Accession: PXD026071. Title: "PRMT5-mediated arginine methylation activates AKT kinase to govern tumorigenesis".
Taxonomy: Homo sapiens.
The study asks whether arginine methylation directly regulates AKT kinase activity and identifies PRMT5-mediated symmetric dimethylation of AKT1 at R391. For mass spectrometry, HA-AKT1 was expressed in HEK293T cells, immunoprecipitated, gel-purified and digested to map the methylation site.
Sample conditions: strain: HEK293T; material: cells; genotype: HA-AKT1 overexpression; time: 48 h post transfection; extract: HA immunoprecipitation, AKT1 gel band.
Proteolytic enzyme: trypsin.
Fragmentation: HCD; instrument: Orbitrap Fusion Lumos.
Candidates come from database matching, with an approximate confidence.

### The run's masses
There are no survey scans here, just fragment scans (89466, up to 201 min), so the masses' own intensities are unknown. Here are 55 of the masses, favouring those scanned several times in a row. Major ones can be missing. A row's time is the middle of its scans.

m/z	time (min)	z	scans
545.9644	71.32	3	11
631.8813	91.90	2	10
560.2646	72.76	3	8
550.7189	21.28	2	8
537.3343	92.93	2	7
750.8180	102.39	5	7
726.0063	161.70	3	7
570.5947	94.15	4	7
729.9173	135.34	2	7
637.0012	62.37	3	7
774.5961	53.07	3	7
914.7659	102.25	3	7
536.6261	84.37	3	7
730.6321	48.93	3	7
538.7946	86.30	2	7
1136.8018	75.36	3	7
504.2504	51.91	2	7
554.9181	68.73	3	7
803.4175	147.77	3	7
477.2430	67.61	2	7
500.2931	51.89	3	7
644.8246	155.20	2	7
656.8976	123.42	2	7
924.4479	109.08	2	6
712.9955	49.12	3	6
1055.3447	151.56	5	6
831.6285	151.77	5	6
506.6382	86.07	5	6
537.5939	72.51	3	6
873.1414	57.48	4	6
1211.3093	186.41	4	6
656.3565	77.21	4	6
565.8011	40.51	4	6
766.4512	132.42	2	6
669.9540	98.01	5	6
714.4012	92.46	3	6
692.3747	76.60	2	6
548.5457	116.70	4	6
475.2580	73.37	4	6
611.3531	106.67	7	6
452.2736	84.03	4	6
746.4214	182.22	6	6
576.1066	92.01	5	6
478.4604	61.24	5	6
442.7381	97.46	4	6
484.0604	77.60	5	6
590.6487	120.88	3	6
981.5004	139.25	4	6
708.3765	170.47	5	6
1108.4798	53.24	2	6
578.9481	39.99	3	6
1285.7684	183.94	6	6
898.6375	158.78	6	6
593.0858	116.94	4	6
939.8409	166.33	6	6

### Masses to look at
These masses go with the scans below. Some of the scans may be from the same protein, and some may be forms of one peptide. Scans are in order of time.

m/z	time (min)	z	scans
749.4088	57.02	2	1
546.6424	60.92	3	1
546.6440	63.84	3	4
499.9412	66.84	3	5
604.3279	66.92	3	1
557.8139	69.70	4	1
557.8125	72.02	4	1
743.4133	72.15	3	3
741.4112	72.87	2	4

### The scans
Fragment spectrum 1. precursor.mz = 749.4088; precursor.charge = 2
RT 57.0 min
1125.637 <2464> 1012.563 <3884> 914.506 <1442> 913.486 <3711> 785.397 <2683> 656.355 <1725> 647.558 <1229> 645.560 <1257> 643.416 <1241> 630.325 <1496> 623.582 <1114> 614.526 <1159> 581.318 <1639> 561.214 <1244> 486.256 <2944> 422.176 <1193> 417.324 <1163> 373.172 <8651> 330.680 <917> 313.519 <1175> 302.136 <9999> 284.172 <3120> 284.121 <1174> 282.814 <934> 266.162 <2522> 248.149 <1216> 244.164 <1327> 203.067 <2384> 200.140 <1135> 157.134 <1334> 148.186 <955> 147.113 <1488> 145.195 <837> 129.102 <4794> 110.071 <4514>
Suggested sequence: SDVAIVKEGW(+15.99)LHK, fair
Assigned peaks: 110.071: H immonium | 129.102: y(1)-H2O+ | 147.113: y(1)+ | 203.067: b(2)+ | 266.162: y(2)-H2O+ | 284.121: b(3)-H2O+ | 284.172: y(2)+ | 302.136: b(3)+ | 373.172: b(4)+ | 486.256: b(5)+ | 581.318: y(4)-H2O+ | 656.355: y(5)+ | 785.397: y(6)+ | 913.486: y(7)+ | 1012.563: y(8)+ | 1125.637: y(9)+

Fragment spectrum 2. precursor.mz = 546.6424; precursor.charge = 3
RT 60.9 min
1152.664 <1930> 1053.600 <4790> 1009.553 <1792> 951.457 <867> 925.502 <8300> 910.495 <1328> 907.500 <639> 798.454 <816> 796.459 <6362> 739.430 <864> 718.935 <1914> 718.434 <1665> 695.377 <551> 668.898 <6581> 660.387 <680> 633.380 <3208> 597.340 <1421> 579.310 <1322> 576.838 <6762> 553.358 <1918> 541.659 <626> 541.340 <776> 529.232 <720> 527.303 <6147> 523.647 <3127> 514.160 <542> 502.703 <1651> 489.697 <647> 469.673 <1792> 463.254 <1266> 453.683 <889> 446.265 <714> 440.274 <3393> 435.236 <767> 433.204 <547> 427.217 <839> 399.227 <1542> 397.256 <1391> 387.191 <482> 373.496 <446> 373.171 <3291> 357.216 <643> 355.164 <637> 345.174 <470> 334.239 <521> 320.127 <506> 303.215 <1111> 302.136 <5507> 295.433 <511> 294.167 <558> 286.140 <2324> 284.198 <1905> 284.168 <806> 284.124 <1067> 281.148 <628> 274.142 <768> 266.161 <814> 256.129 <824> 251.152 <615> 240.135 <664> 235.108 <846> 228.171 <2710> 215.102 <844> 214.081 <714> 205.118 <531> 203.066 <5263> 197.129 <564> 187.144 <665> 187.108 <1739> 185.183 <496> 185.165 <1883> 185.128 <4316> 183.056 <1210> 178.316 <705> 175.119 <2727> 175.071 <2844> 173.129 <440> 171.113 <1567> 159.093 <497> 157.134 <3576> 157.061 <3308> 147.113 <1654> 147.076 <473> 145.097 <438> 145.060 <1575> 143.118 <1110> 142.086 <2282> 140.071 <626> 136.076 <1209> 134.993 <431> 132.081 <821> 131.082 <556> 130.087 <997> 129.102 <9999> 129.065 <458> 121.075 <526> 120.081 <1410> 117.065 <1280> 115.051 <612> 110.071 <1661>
Suggested sequence: SDVAIVKEGWLHKR, firm
Assigned peaks: 110.071: H immonium | 143.118: int VA-CO | 157.134: int AI-CO | 159.093: W immonium | 171.113: int VA | 175.071: a(2)+ | 175.119: y(1)+ | 185.128: int AI | 187.108: int DV-CO | 203.066: b(2)+ | 215.102: int DV | 228.171: int VK | 251.152: int LH | 266.161: int HK | 274.142: a(3)+ | 284.124: b(3)-H2O+ | 284.198: int VAI | 286.140: int DVA | 302.136: b(3)+ | 303.215: y(2)+ | 355.164: b(4)-H2O+ | 357.216: b(7)++ | 373.171: b(4)+ | 399.227: int DVAI | 440.274: y(3)+ | 446.265: y(11)+++ | 463.254: y(7)++ | 527.303: y(8)++ | 553.358: y(4)+ | 576.838: y(9)++ | 633.380: y(10)++ | 660.387: y(11)-NH3++ | 668.898: y(11)++ | 718.434: y(12)++ | 718.935: y(12)++ isotope | 796.459: y(6)+ | 907.500: y(7)-H2O+ | 925.502: y(7)+ | 1053.600: y(8)+ | 1152.664: y(9)+

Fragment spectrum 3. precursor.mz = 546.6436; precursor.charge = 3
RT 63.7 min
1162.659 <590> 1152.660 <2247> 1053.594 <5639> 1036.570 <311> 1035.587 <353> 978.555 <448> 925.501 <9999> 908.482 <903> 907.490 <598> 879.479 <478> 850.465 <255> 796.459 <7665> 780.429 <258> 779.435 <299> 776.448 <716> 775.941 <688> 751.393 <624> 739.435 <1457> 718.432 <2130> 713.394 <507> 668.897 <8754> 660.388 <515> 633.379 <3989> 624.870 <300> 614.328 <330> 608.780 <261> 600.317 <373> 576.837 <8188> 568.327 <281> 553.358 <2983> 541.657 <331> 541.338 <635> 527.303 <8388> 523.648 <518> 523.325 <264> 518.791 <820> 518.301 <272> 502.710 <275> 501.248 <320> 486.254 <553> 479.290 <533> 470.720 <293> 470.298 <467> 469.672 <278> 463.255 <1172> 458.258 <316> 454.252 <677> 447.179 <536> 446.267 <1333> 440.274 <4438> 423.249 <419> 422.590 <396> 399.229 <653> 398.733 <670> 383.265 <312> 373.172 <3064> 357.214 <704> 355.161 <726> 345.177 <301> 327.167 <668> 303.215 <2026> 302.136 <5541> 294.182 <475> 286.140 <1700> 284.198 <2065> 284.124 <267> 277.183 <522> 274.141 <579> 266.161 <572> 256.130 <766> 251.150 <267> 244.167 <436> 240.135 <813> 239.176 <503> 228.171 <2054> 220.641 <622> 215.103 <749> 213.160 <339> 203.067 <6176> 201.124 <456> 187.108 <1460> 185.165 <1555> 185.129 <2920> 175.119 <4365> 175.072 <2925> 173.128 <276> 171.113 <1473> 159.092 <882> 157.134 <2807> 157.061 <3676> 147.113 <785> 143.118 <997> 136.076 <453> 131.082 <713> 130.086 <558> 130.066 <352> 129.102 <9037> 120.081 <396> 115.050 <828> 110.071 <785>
The same precursor as scan 2, but 3 min later. The peaks in common include that scan's y(8)+, y(8)++, y(9)+, y(9)++, y(10)++, y(11)++, y(11)+++ and y(12)++.
Suggested sequence: SDVAIVKEGWLHKR, firm
Assigned peaks: 110.071: H immonium | 143.118: int VA-CO | 157.134: int AI-CO | 159.092: W immonium | 171.113: int VA | 175.072: a(2)+ | 175.119: y(1)+ | 185.129: int AI | 185.165: int IV-CO | 187.108: int DV-CO | 203.067: b(2)+ | 213.160: int IV | 215.103: int DV | 220.641: y(3)++ | 228.171: int VK | 251.150: int LH | 266.161: int HK | 274.141: a(3)+ | 277.183: y(4)++ | 284.124: b(3)-H2O+ | 284.198: int VAI | 286.140: int DVA | 302.136: b(3)+ | 303.215: y(2)+ | 345.177: a(4)+ | 355.161: b(4)-H2O+ | 357.214: b(7)++ | 373.172: b(4)+ | 383.265: int VAIV | 398.733: y(6)++ | 423.249: y(3)-NH3+ | 440.274: y(3)+ | 446.267: y(11)+++ | 454.252: y(7)-H2O++ | 458.258: a(5)+ | 463.255: y(7)++ | 470.298: int IVKE | 479.290: y(12)+++ | 486.254: b(5)+ | 501.248: int KEGW | 518.301: y(8)-H2O++ | 518.791: y(8)-NH3++ | 527.303: y(8)++ | 553.358: y(4)+ | 568.327: y(9)-NH3++ | 576.837: y(9)++ | 624.870: y(10)-NH3++ | 633.379: y(10)++ | 660.388: y(11)-NH3++ | 668.897: y(11)++ | 718.432: y(12)++ | 739.435: y(5)+ | 775.941: y(13)++ | 776.448: y(13)++ isotope | 779.435: y(6)-NH3+ | 796.459: y(6)+ | 907.490: y(7)-H2O+ | 908.482: y(7)-NH3+ | 925.501: y(7)+ | 1035.587: y(8)-H2O+ | 1036.570: y(8)-NH3+ | 1053.594: y(8)+ | 1152.660: y(9)+

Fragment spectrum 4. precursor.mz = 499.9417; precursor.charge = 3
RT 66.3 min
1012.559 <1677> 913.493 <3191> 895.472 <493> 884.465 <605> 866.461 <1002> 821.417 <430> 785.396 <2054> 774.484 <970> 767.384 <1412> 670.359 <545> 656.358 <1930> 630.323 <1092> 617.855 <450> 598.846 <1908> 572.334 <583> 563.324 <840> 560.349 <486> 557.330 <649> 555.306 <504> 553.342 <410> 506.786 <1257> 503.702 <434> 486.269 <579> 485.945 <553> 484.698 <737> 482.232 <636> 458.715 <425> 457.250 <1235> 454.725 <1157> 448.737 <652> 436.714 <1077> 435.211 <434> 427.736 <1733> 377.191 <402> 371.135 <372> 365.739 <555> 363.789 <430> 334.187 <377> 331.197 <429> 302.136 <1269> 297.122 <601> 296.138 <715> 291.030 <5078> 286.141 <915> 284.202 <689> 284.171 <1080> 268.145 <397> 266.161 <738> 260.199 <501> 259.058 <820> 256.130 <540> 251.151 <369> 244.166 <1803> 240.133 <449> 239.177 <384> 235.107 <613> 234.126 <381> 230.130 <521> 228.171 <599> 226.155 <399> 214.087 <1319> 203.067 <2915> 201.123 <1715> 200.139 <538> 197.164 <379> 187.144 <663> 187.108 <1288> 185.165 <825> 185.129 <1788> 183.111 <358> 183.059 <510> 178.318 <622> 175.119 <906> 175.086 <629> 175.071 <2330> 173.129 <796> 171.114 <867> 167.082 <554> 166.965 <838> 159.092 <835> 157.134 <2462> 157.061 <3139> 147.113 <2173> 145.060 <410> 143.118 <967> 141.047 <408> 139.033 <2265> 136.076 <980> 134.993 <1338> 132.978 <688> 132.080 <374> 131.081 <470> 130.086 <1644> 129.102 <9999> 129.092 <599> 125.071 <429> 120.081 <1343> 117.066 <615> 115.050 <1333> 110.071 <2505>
Against scan 2, this peptide measures about 140.10 Da lighter. The peaks in common include scan 2's b(2)+ and b(3)+. Shifted by that mass, divided by the ion's charge: that scan's y(6)+ to 656.358 (y(5)+ here), y(7)+ to 785.396 (y(6)+ here), y(8)+ to 913.493 (y(7)+ here), y(8)++ to 457.250 (y(7)++ here), y(9)+ to 1012.559 (y(8)+ here).
Suggested sequence: SDVAIVKEGW(+15.99)LHK, fair
Assigned peaks: 110.071: H immonium | 129.102: y(1)-H2O+ | 130.086: y(1)-NH3+ | 147.113: y(1)+ | 159.092: W immonium | 175.071: a(2)+ | 203.067: b(2)+ | 266.161: y(2)-H2O+ | 284.171: y(2)+ | 286.141: int DVA | 302.136: b(3)+ | 448.737: y(7)-NH3++ | 457.250: y(7)++ | 506.786: y(8)++ | 563.324: y(9)++ | 598.846: y(10)++ | 656.358: y(5)+ | 767.384: y(6)-H2O+ | 785.396: y(6)+ | 895.472: y(7)-H2O+ | 913.493: y(7)+ | 1012.559: y(8)+

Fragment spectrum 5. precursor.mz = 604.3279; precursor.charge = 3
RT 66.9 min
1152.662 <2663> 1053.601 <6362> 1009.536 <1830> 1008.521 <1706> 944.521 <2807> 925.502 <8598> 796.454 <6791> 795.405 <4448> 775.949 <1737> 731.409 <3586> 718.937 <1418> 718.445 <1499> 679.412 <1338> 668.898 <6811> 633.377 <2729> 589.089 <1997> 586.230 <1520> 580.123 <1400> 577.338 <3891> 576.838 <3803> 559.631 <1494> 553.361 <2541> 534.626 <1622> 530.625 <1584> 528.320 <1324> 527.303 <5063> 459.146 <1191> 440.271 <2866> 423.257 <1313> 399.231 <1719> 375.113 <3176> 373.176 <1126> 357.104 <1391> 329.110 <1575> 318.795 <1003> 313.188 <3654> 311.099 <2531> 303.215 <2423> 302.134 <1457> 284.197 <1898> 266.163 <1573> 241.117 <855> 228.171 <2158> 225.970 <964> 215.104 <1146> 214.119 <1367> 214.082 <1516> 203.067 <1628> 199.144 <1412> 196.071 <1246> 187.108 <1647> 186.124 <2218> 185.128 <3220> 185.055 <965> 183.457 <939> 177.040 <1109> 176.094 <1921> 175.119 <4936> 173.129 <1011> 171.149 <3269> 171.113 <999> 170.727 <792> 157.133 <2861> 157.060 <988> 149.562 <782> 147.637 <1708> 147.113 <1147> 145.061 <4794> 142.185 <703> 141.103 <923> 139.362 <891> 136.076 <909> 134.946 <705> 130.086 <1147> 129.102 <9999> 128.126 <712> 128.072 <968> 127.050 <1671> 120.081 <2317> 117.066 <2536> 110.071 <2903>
Relative to scan 3, this peptide measures about 173.05 Da heavier. Shared peaks include that scan's y(7)+, y(8)+, y(8)++, y(9)+, y(9)++, y(10)++, y(11)++ and y(13)++.
Suggested sequence: (+42.01)-MSDVAIVKEGWLHKR, firm
Assigned peaks: 110.071: H immonium | 175.119: y(1)+ | 284.197: int VAI | 302.134: int SDV | 303.215: y(2)+ | 440.271: y(3)+ | 527.303: y(8)++ | 553.361: y(4)+ | 576.838: y(9)++ | 577.338: y(9)++ isotope | 633.377: y(10)++ | 668.898: y(11)++ | 775.949: y(13)++ | 796.454: y(6)+ | 925.502: y(7)+ | 1053.601: y(8)+ | 1152.662: y(9)+

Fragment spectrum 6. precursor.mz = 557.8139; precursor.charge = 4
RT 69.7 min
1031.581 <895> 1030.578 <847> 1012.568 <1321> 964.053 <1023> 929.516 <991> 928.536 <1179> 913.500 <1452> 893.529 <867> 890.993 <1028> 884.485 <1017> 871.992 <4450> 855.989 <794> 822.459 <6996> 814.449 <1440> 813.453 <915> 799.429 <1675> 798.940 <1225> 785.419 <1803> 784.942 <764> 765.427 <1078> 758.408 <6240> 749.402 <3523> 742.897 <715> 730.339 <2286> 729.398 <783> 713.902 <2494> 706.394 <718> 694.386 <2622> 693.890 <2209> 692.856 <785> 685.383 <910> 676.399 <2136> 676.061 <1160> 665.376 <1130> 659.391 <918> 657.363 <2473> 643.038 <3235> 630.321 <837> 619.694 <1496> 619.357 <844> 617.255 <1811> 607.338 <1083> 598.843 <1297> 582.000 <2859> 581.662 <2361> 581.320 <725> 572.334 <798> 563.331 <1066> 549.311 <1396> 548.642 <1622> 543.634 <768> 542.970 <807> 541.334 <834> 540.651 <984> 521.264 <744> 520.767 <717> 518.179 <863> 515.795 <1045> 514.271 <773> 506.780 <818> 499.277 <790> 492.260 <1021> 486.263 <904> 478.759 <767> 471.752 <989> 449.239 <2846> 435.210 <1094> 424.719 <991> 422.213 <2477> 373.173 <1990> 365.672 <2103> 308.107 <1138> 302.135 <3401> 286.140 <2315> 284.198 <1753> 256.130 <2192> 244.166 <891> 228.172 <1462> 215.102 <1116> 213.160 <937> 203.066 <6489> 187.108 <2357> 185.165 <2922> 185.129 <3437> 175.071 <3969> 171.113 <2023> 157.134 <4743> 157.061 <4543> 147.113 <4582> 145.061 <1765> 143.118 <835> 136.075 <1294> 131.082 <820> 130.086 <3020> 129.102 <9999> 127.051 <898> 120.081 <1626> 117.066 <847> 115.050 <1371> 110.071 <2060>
Compared with scan 3, the neutral mass is about 590.32 Da heavier. Shared peaks include that scan's b(2)+, b(3)+, b(4)+ and b(5)+. Shifted by that mass, divided by the ion's charge: that scan's y(1)+ to 765.427 (y(6)+ here), y(2)+ to 893.529 (y(7)+ here), y(3)+ to 1030.578 (y(8)+ here), y(3)++ to 515.795 (y(8)++ here), y(4)++ to 572.334 (y(9)++ here).
Suggested sequence: SDVAIVKEGWLHKRGEYIK, firm
Assigned peaks: 110.071: H immonium | 129.102: y(1)-H2O+ | 130.086: y(1)-NH3+ | 136.075: Y immonium | 147.113: y(1)+ | 175.071: a(2)+ | 203.066: b(2)+ | 284.198: int VAI | 286.140: int DVA | 302.135: b(3)+ | 373.173: b(4)+ | 486.263: b(5)+ | 515.795: y(8)++ | 548.642: y(13)+++ | 563.331: y(9)-H2O++ | 572.334: y(9)++ | 581.662: y(14)+++ | 582.000: y(14)+++ isotope | 619.357: y(15)+++ | 619.694: y(15)+++ isotope | 643.038: y(16)+++ | 665.376: y(10)++ | 676.061: y(17)+++ | 676.399: y(17)+++ isotope | 685.383: y(11)-NH3++ | 693.890: y(11)++ | 694.386: y(11)++ isotope | 749.402: y(12)-H2O++ | 758.408: y(12)++ | 765.427: y(6)+ | 813.453: y(13)-H2O++ | 822.459: y(13)++ | 871.992: y(14)++ | 893.529: y(7)+ | 928.536: y(15)++ | 964.053: y(16)++ | 1012.568: y(8)-H2O+ | 1030.578: y(8)+ | 1031.581: y(8)+ isotope

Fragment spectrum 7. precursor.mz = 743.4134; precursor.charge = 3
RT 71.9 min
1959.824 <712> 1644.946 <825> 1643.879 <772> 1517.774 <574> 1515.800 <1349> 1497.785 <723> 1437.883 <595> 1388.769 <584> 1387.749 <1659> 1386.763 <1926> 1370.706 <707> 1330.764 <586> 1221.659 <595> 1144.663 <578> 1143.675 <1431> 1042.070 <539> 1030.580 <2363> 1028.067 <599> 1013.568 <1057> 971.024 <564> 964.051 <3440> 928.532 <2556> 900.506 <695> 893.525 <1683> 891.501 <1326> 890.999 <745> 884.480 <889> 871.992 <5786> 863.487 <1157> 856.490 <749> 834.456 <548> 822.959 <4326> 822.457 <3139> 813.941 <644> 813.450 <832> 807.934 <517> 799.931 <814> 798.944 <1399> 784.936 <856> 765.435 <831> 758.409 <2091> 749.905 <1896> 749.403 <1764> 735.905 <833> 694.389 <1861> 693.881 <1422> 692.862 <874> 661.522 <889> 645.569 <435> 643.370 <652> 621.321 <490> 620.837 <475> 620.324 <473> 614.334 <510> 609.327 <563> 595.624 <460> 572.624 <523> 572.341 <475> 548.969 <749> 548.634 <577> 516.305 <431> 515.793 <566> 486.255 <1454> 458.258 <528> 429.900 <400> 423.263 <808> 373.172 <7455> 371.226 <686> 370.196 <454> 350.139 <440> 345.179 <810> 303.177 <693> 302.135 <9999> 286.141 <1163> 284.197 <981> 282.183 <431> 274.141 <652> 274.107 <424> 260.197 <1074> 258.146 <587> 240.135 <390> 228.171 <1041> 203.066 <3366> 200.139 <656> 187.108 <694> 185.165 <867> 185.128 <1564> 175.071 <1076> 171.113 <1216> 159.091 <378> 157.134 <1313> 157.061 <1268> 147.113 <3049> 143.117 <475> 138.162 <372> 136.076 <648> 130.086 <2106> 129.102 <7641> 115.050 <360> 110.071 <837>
The same neutral mass as scan 6, at another charge, but 2 min later. The peaks in common include scan 6's y(8)++, y(9)++, y(11)++, y(12)++, y(13)++, y(14)++, y(15)++ and y(16)++.
Suggested sequence: SDVAIVKEGWLHKRGEYIK, firm
Assigned peaks: 110.071: H immonium | 129.102: y(1)-H2O+ | 130.086: y(1)-NH3+ | 136.076: Y immonium | 143.117: int VA-CO | 147.113: y(1)+ | 157.134: int AI-CO | 159.091: W immonium | 171.113: int VA | 175.071: a(2)+ | 185.128: int AI | 203.066: b(2)+ | 228.171: int VK | 240.135: int KE-H2O | 258.146: int KE | 260.197: y(2)+ | 274.141: a(3)+ | 284.197: int VAI | 286.141: int DVA | 302.135: b(3)+ | 345.179: a(4)+ | 373.172: b(4)+ | 423.263: y(3)+ | 458.258: a(5)+ | 486.255: b(5)+ | 515.793: y(8)++ | 572.341: y(9)++ | 609.327: y(5)+ | 693.881: y(11)++ | 749.403: y(12)-H2O++ | 749.905: y(12)-NH3++ | 758.409: y(12)++ | 765.435: y(6)+ | 813.450: y(13)-H2O++ | 813.941: y(13)-NH3++ | 822.457: y(13)++ | 822.959: y(13)++ isotope | 863.487: y(14)-NH3++ | 871.992: y(14)++ | 893.525: y(7)+ | 928.532: y(15)++ | 964.051: y(16)++ | 1030.580: y(8)+ | 1143.675: y(9)+ | 1386.763: y(11)+ | 1497.785: y(12)-H2O+ | 1515.800: y(12)+

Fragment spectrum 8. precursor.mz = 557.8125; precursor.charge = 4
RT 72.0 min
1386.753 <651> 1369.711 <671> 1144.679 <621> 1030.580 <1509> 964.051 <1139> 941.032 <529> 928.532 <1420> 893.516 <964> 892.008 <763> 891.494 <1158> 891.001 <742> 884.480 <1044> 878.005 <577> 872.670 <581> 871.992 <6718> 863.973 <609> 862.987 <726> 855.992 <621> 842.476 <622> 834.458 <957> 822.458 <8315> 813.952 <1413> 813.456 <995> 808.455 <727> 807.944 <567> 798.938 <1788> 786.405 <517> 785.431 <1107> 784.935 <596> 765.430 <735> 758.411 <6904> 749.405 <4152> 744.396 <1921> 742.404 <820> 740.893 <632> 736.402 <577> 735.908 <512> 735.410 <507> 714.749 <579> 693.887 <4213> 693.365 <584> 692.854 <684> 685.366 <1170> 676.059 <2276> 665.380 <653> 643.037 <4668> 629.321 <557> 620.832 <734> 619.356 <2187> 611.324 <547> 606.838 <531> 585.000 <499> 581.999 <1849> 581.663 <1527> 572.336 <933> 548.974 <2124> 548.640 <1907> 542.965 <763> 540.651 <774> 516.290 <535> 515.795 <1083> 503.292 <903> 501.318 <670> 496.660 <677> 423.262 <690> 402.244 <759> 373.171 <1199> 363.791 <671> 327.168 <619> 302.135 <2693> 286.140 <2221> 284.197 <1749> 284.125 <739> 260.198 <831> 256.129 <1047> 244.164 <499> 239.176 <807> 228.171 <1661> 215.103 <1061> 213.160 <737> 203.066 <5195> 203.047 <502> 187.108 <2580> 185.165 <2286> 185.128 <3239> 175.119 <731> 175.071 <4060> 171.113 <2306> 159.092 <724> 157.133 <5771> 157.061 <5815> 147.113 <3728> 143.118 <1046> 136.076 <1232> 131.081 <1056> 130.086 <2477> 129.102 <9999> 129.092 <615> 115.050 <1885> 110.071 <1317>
Same neutral mass as scan 7, in a different charge state and at about the same time. Shared peaks include scan 7's y(9)++, y(11)+, y(11)++, y(12)++, y(13)++, y(14)++, y(15)++ and y(16)++.
Suggested sequence: SDVAIVKEGWLHKRGEYIK, firm
Assigned peaks: 110.071: H immonium | 129.102: y(1)-H2O+ | 130.086: y(1)-NH3+ | 136.076: Y immonium | 143.118: int VA-CO | 147.113: y(1)+ | 157.133: int AI-CO | 159.092: W immonium | 171.113: int VA | 175.071: a(2)+ | 185.128: int AI | 185.165: int IV-CO | 187.108: int DV-CO | 203.066: b(2)+ | 213.160: int IV | 215.103: int DV | 228.171: int VK | 260.198: y(2)+ | 284.125: b(3)-H2O+ | 284.197: int VAI | 286.140: int DVA | 302.135: b(3)+ | 373.171: b(4)+ | 423.262: y(3)+ | 515.795: y(8)++ | 548.640: y(13)+++ | 548.974: y(13)+++ isotope | 572.336: y(9)++ | 581.663: y(14)+++ | 581.999: y(14)+++ isotope | 619.356: y(15)+++ | 643.037: y(16)+++ | 665.380: y(10)++ | 676.059: y(17)+++ | 685.366: y(11)-NH3++ | 693.887: y(11)++ | 749.405: y(12)-H2O++ | 758.411: y(12)++ | 765.430: y(6)+ | 813.456: y(13)-H2O++ | 813.952: y(13)-NH3++ | 822.458: y(13)++ | 862.987: y(14)-H2O++ | 871.992: y(14)++ | 893.516: y(7)+ | 928.532: y(15)++ | 964.051: y(16)++ | 1030.580: y(8)+ | 1386.753: y(11)+

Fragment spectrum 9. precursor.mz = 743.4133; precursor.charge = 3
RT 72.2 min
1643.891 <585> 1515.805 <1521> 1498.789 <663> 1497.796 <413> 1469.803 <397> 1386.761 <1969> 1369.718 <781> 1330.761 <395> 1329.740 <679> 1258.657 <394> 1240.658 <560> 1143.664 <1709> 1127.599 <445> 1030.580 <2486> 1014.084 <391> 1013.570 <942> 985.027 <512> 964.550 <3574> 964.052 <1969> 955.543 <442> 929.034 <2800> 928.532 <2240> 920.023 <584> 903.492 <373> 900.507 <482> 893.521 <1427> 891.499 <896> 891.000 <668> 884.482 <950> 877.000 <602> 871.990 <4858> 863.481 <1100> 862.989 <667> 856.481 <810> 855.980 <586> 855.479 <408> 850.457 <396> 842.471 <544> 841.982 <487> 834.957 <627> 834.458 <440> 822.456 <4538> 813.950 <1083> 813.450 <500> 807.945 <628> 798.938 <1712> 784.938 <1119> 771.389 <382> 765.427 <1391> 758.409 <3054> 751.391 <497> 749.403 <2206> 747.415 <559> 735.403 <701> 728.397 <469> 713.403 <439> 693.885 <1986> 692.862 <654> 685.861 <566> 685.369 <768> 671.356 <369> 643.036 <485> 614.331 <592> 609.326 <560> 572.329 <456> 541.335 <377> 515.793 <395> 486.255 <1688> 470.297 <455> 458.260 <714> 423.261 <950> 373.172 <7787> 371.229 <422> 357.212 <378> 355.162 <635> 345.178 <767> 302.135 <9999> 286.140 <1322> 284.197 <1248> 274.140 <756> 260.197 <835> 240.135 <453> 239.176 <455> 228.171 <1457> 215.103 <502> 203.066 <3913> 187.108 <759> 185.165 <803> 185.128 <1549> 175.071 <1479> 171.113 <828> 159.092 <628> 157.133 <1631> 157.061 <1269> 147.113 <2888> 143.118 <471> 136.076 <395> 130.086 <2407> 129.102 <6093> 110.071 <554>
The same precursor as scan 7 and at about the same time. The peaks in common include that scan's y(11)+, y(11)++, y(12)+, y(12)++, y(13)++, y(14)++, y(15)++ and y(16)++.
Suggested sequence: SDVAIVKEGWLHKRGEYIK, firm
Assigned peaks: 110.071: H immonium | 129.102: y(1)-H2O+ | 130.086: y(1)-NH3+ | 136.076: Y immonium | 143.118: int VA-CO | 147.113: y(1)+ | 157.133: int AI-CO | 159.092: W immonium | 171.113: int VA | 175.071: a(2)+ | 185.128: int AI | 187.108: int DV-CO | 203.066: b(2)+ | 215.103: int DV | 228.171: int VK | 260.197: y(2)+ | 274.140: a(3)+ | 284.197: int VAI | 286.140: int DVA | 302.135: b(3)+ | 345.178: a(4)+ | 355.162: b(4)-H2O+ | 357.212: b(7)++ | 373.172: b(4)+ | 423.261: y(3)+ | 458.260: a(5)+ | 470.297: int IVKE | 486.255: b(5)+ | 515.793: y(8)++ | 572.329: y(9)++ | 609.326: y(5)+ | 643.036: y(16)+++ | 685.369: y(11)-NH3++ | 693.885: y(11)++ | 747.415: y(6)-H2O+ | 749.403: y(12)-H2O++ | 758.409: y(12)++ | 765.427: y(6)+ | 813.450: y(13)-H2O++ | 813.950: y(13)-NH3++ | 822.456: y(13)++ | 842.471: b(8)+ | 862.989: y(14)-H2O++ | 863.481: y(14)-NH3++ | 871.990: y(14)++ | 893.521: y(7)+ | 903.492: b(16)++ | 920.023: y(15)-NH3++ | 928.532: y(15)++ | 929.034: y(15)++ isotope | 955.543: y(16)-NH3++ | 964.052: y(16)++ | 964.550: y(16)++ isotope | 985.027: b(17)++ | 1030.580: y(8)+ | 1143.664: y(9)+ | 1329.740: y(10)+ | 1386.761: y(11)+ | 1497.796: y(12)-H2O+ | 1498.789: y(12)-NH3+ | 1515.805: y(12)+ | 1643.891: y(13)+

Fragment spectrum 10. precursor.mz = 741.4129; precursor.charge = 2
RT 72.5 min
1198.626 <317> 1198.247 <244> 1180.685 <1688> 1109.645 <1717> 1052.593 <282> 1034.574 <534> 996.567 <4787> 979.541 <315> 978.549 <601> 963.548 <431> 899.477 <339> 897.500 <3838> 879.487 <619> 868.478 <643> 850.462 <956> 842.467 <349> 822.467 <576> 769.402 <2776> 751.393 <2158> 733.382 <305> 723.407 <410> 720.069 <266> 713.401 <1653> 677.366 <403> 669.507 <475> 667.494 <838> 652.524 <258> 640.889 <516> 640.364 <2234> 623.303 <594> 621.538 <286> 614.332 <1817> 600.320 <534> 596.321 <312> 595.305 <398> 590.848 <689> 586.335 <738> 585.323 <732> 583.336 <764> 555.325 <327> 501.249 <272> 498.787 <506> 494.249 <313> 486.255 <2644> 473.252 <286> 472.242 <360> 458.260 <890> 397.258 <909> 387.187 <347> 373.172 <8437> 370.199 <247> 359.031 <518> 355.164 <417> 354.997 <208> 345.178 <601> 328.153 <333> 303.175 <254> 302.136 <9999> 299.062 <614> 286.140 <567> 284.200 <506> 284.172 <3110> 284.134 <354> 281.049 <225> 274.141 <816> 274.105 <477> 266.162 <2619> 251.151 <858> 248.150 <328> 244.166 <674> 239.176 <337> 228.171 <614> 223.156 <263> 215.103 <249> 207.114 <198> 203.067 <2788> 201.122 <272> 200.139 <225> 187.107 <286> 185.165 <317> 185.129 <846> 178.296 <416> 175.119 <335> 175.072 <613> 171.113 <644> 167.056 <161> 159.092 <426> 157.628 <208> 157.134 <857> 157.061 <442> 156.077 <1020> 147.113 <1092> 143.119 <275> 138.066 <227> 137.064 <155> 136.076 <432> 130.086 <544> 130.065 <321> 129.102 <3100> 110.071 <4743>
Relative to scan 2, this peptide measures about 156.09 Da lighter. Shared peaks include that scan's b(2)+, b(3)+ and b(4)+. Shifted by that mass: scan 2's y(3)+ to 284.172 (y(2)+ here), y(4)+ to 397.258 (y(3)+ here), y(6)+ to 640.364 (y(5)+ here), y(7)+ to 769.402 (y(6)+ here), y(8)+ to 897.500 (y(7)+ here).
Suggested sequence: SDVAIVKEGWLHK, firm
Assigned peaks: 110.071: H immonium | 129.102: y(1)-H2O+ | 130.086: y(1)-NH3+ | 143.119: int VA-CO | 147.113: y(1)+ | 157.134: int AI-CO | 159.092: W immonium | 171.113: int VA | 175.072: a(2)+ | 185.129: int AI | 187.107: int DV-CO | 203.067: b(2)+ | 215.103: int DV | 223.156: int LH-CO | 228.171: int VK | 251.151: int LH | 266.162: y(2)-H2O+ | 274.141: a(3)+ | 284.172: y(2)+ | 286.140: int DVA | 302.136: b(3)+ | 345.178: a(4)+ | 355.164: b(4)-H2O+ | 373.172: b(4)+ | 397.258: y(3)+ | 458.260: a(5)+ | 486.255: b(5)+ | 494.249: int GWLH | 498.787: y(8)++ | 501.249: int KEGW | 555.325: y(9)++ | 583.336: y(4)+ | 585.323: b(6)+ | 590.848: y(10)++ | 640.364: y(5)+ | 751.393: y(6)-H2O+ | 769.402: y(6)+ | 842.467: b(8)+ | 879.487: y(7)-H2O+ | 897.500: y(7)+ | 899.477: b(9)+ | 978.549: y(8)-H2O+ | 979.541: y(8)-NH3+ | 996.567: y(8)+ | 1109.645: y(9)+ | 1180.685: y(10)+

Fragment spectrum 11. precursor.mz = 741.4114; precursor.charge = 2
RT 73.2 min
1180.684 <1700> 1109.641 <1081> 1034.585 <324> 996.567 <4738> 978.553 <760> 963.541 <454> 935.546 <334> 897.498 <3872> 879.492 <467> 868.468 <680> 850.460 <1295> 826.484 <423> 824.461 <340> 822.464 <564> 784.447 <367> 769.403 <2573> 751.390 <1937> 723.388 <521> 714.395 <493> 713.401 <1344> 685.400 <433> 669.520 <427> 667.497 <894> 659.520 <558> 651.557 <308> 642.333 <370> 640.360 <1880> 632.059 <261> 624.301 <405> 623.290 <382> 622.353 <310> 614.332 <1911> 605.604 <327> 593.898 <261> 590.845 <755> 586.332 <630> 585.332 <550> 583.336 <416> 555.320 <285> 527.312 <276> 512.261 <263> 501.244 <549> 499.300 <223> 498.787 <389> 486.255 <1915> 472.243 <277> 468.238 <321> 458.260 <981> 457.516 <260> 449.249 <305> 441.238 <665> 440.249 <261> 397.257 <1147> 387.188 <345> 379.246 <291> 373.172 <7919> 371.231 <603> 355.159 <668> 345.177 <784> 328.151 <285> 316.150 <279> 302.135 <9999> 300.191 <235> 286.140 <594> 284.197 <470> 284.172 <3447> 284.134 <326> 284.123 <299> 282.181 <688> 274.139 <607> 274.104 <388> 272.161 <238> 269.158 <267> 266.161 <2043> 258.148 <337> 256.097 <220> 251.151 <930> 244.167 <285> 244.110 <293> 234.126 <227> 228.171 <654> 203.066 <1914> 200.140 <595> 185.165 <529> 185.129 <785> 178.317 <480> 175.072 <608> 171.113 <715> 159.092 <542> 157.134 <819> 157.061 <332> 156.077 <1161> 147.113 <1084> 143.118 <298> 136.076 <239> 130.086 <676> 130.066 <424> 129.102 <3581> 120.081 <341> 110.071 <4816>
Same precursor as scan 10. Shared peaks include scan 10's y(6)+, y(7)+, y(8)+, y(8)++, y(9)+, y(9)++, y(10)+ and y(10)++.
Suggested sequence: SDVAIVKEGWLHK, firm
Assigned peaks: 110.071: H immonium | 129.102: y(1)-H2O+ | 130.086: y(1)-NH3+ | 143.118: int VA-CO | 147.113: y(1)+ | 157.134: int AI-CO | 159.092: W immonium | 171.113: int VA | 175.072: a(2)+ | 185.129: int AI | 203.066: b(2)+ | 228.171: int VK | 244.110: int GW | 251.151: int LH | 266.161: y(2)-H2O+ | 274.139: a(3)+ | 284.123: b(3)-H2O+ | 284.172: y(2)+ | 284.197: int VAI | 286.140: int DVA | 302.135: b(3)+ | 345.177: a(4)+ | 355.159: b(4)-H2O+ | 373.172: b(4)+ | 379.246: y(3)-H2O+ | 397.257: y(3)+ | 440.249: y(7)-H2O++ | 441.238: b(9)-H2O++ | 449.249: y(7)++ | 458.260: a(5)+ | 468.238: b(5)-H2O+ | 486.255: b(5)+ | 498.787: y(8)++ | 501.244: int KEGW | 555.320: y(9)++ | 583.336: y(4)+ | 585.332: b(6)+ | 590.845: y(10)++ | 640.360: y(5)+ | 751.390: y(6)-H2O+ | 769.403: y(6)+ | 824.461: b(8)-H2O+ | 879.492: y(7)-H2O+ | 897.498: y(7)+ | 978.553: y(8)-H2O+ | 996.567: y(8)+ | 1109.641: y(9)+ | 1180.684: y(10)+

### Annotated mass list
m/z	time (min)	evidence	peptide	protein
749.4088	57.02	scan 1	SDVAIVKEGW(+15.99)LHK (uncertain)	AKT1, if the peptide is right
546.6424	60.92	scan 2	SDVAIVKEGWLHKR	AKT1
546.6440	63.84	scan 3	SDVAIVKEGWLHKR	AKT1
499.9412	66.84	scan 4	SDVAIVKEGW(+15.99)LHK (uncertain)	AKT1, if the peptide is right
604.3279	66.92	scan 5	(+42.01)-MSDVAIVKEGWLHKR	AKT1
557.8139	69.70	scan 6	SDVAIVKEGWLHKRGEYIK	AKT1
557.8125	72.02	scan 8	SDVAIVKEGWLHKRGEYIK	AKT1
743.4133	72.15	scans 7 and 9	SDVAIVKEGWLHKRGEYIK	AKT1
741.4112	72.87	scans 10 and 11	SDVAIVKEGWLHK	AKT1

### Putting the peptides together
- Scans 2, 3, 5, 6, 7, 8, 9, 10 and 11: 4 peptides of RAC-alpha serine/threonine-protein kinase (AKT1, P31749). These scans cover residues 1-20 of its 480 residues. Scans 1 and 4 may belong here too.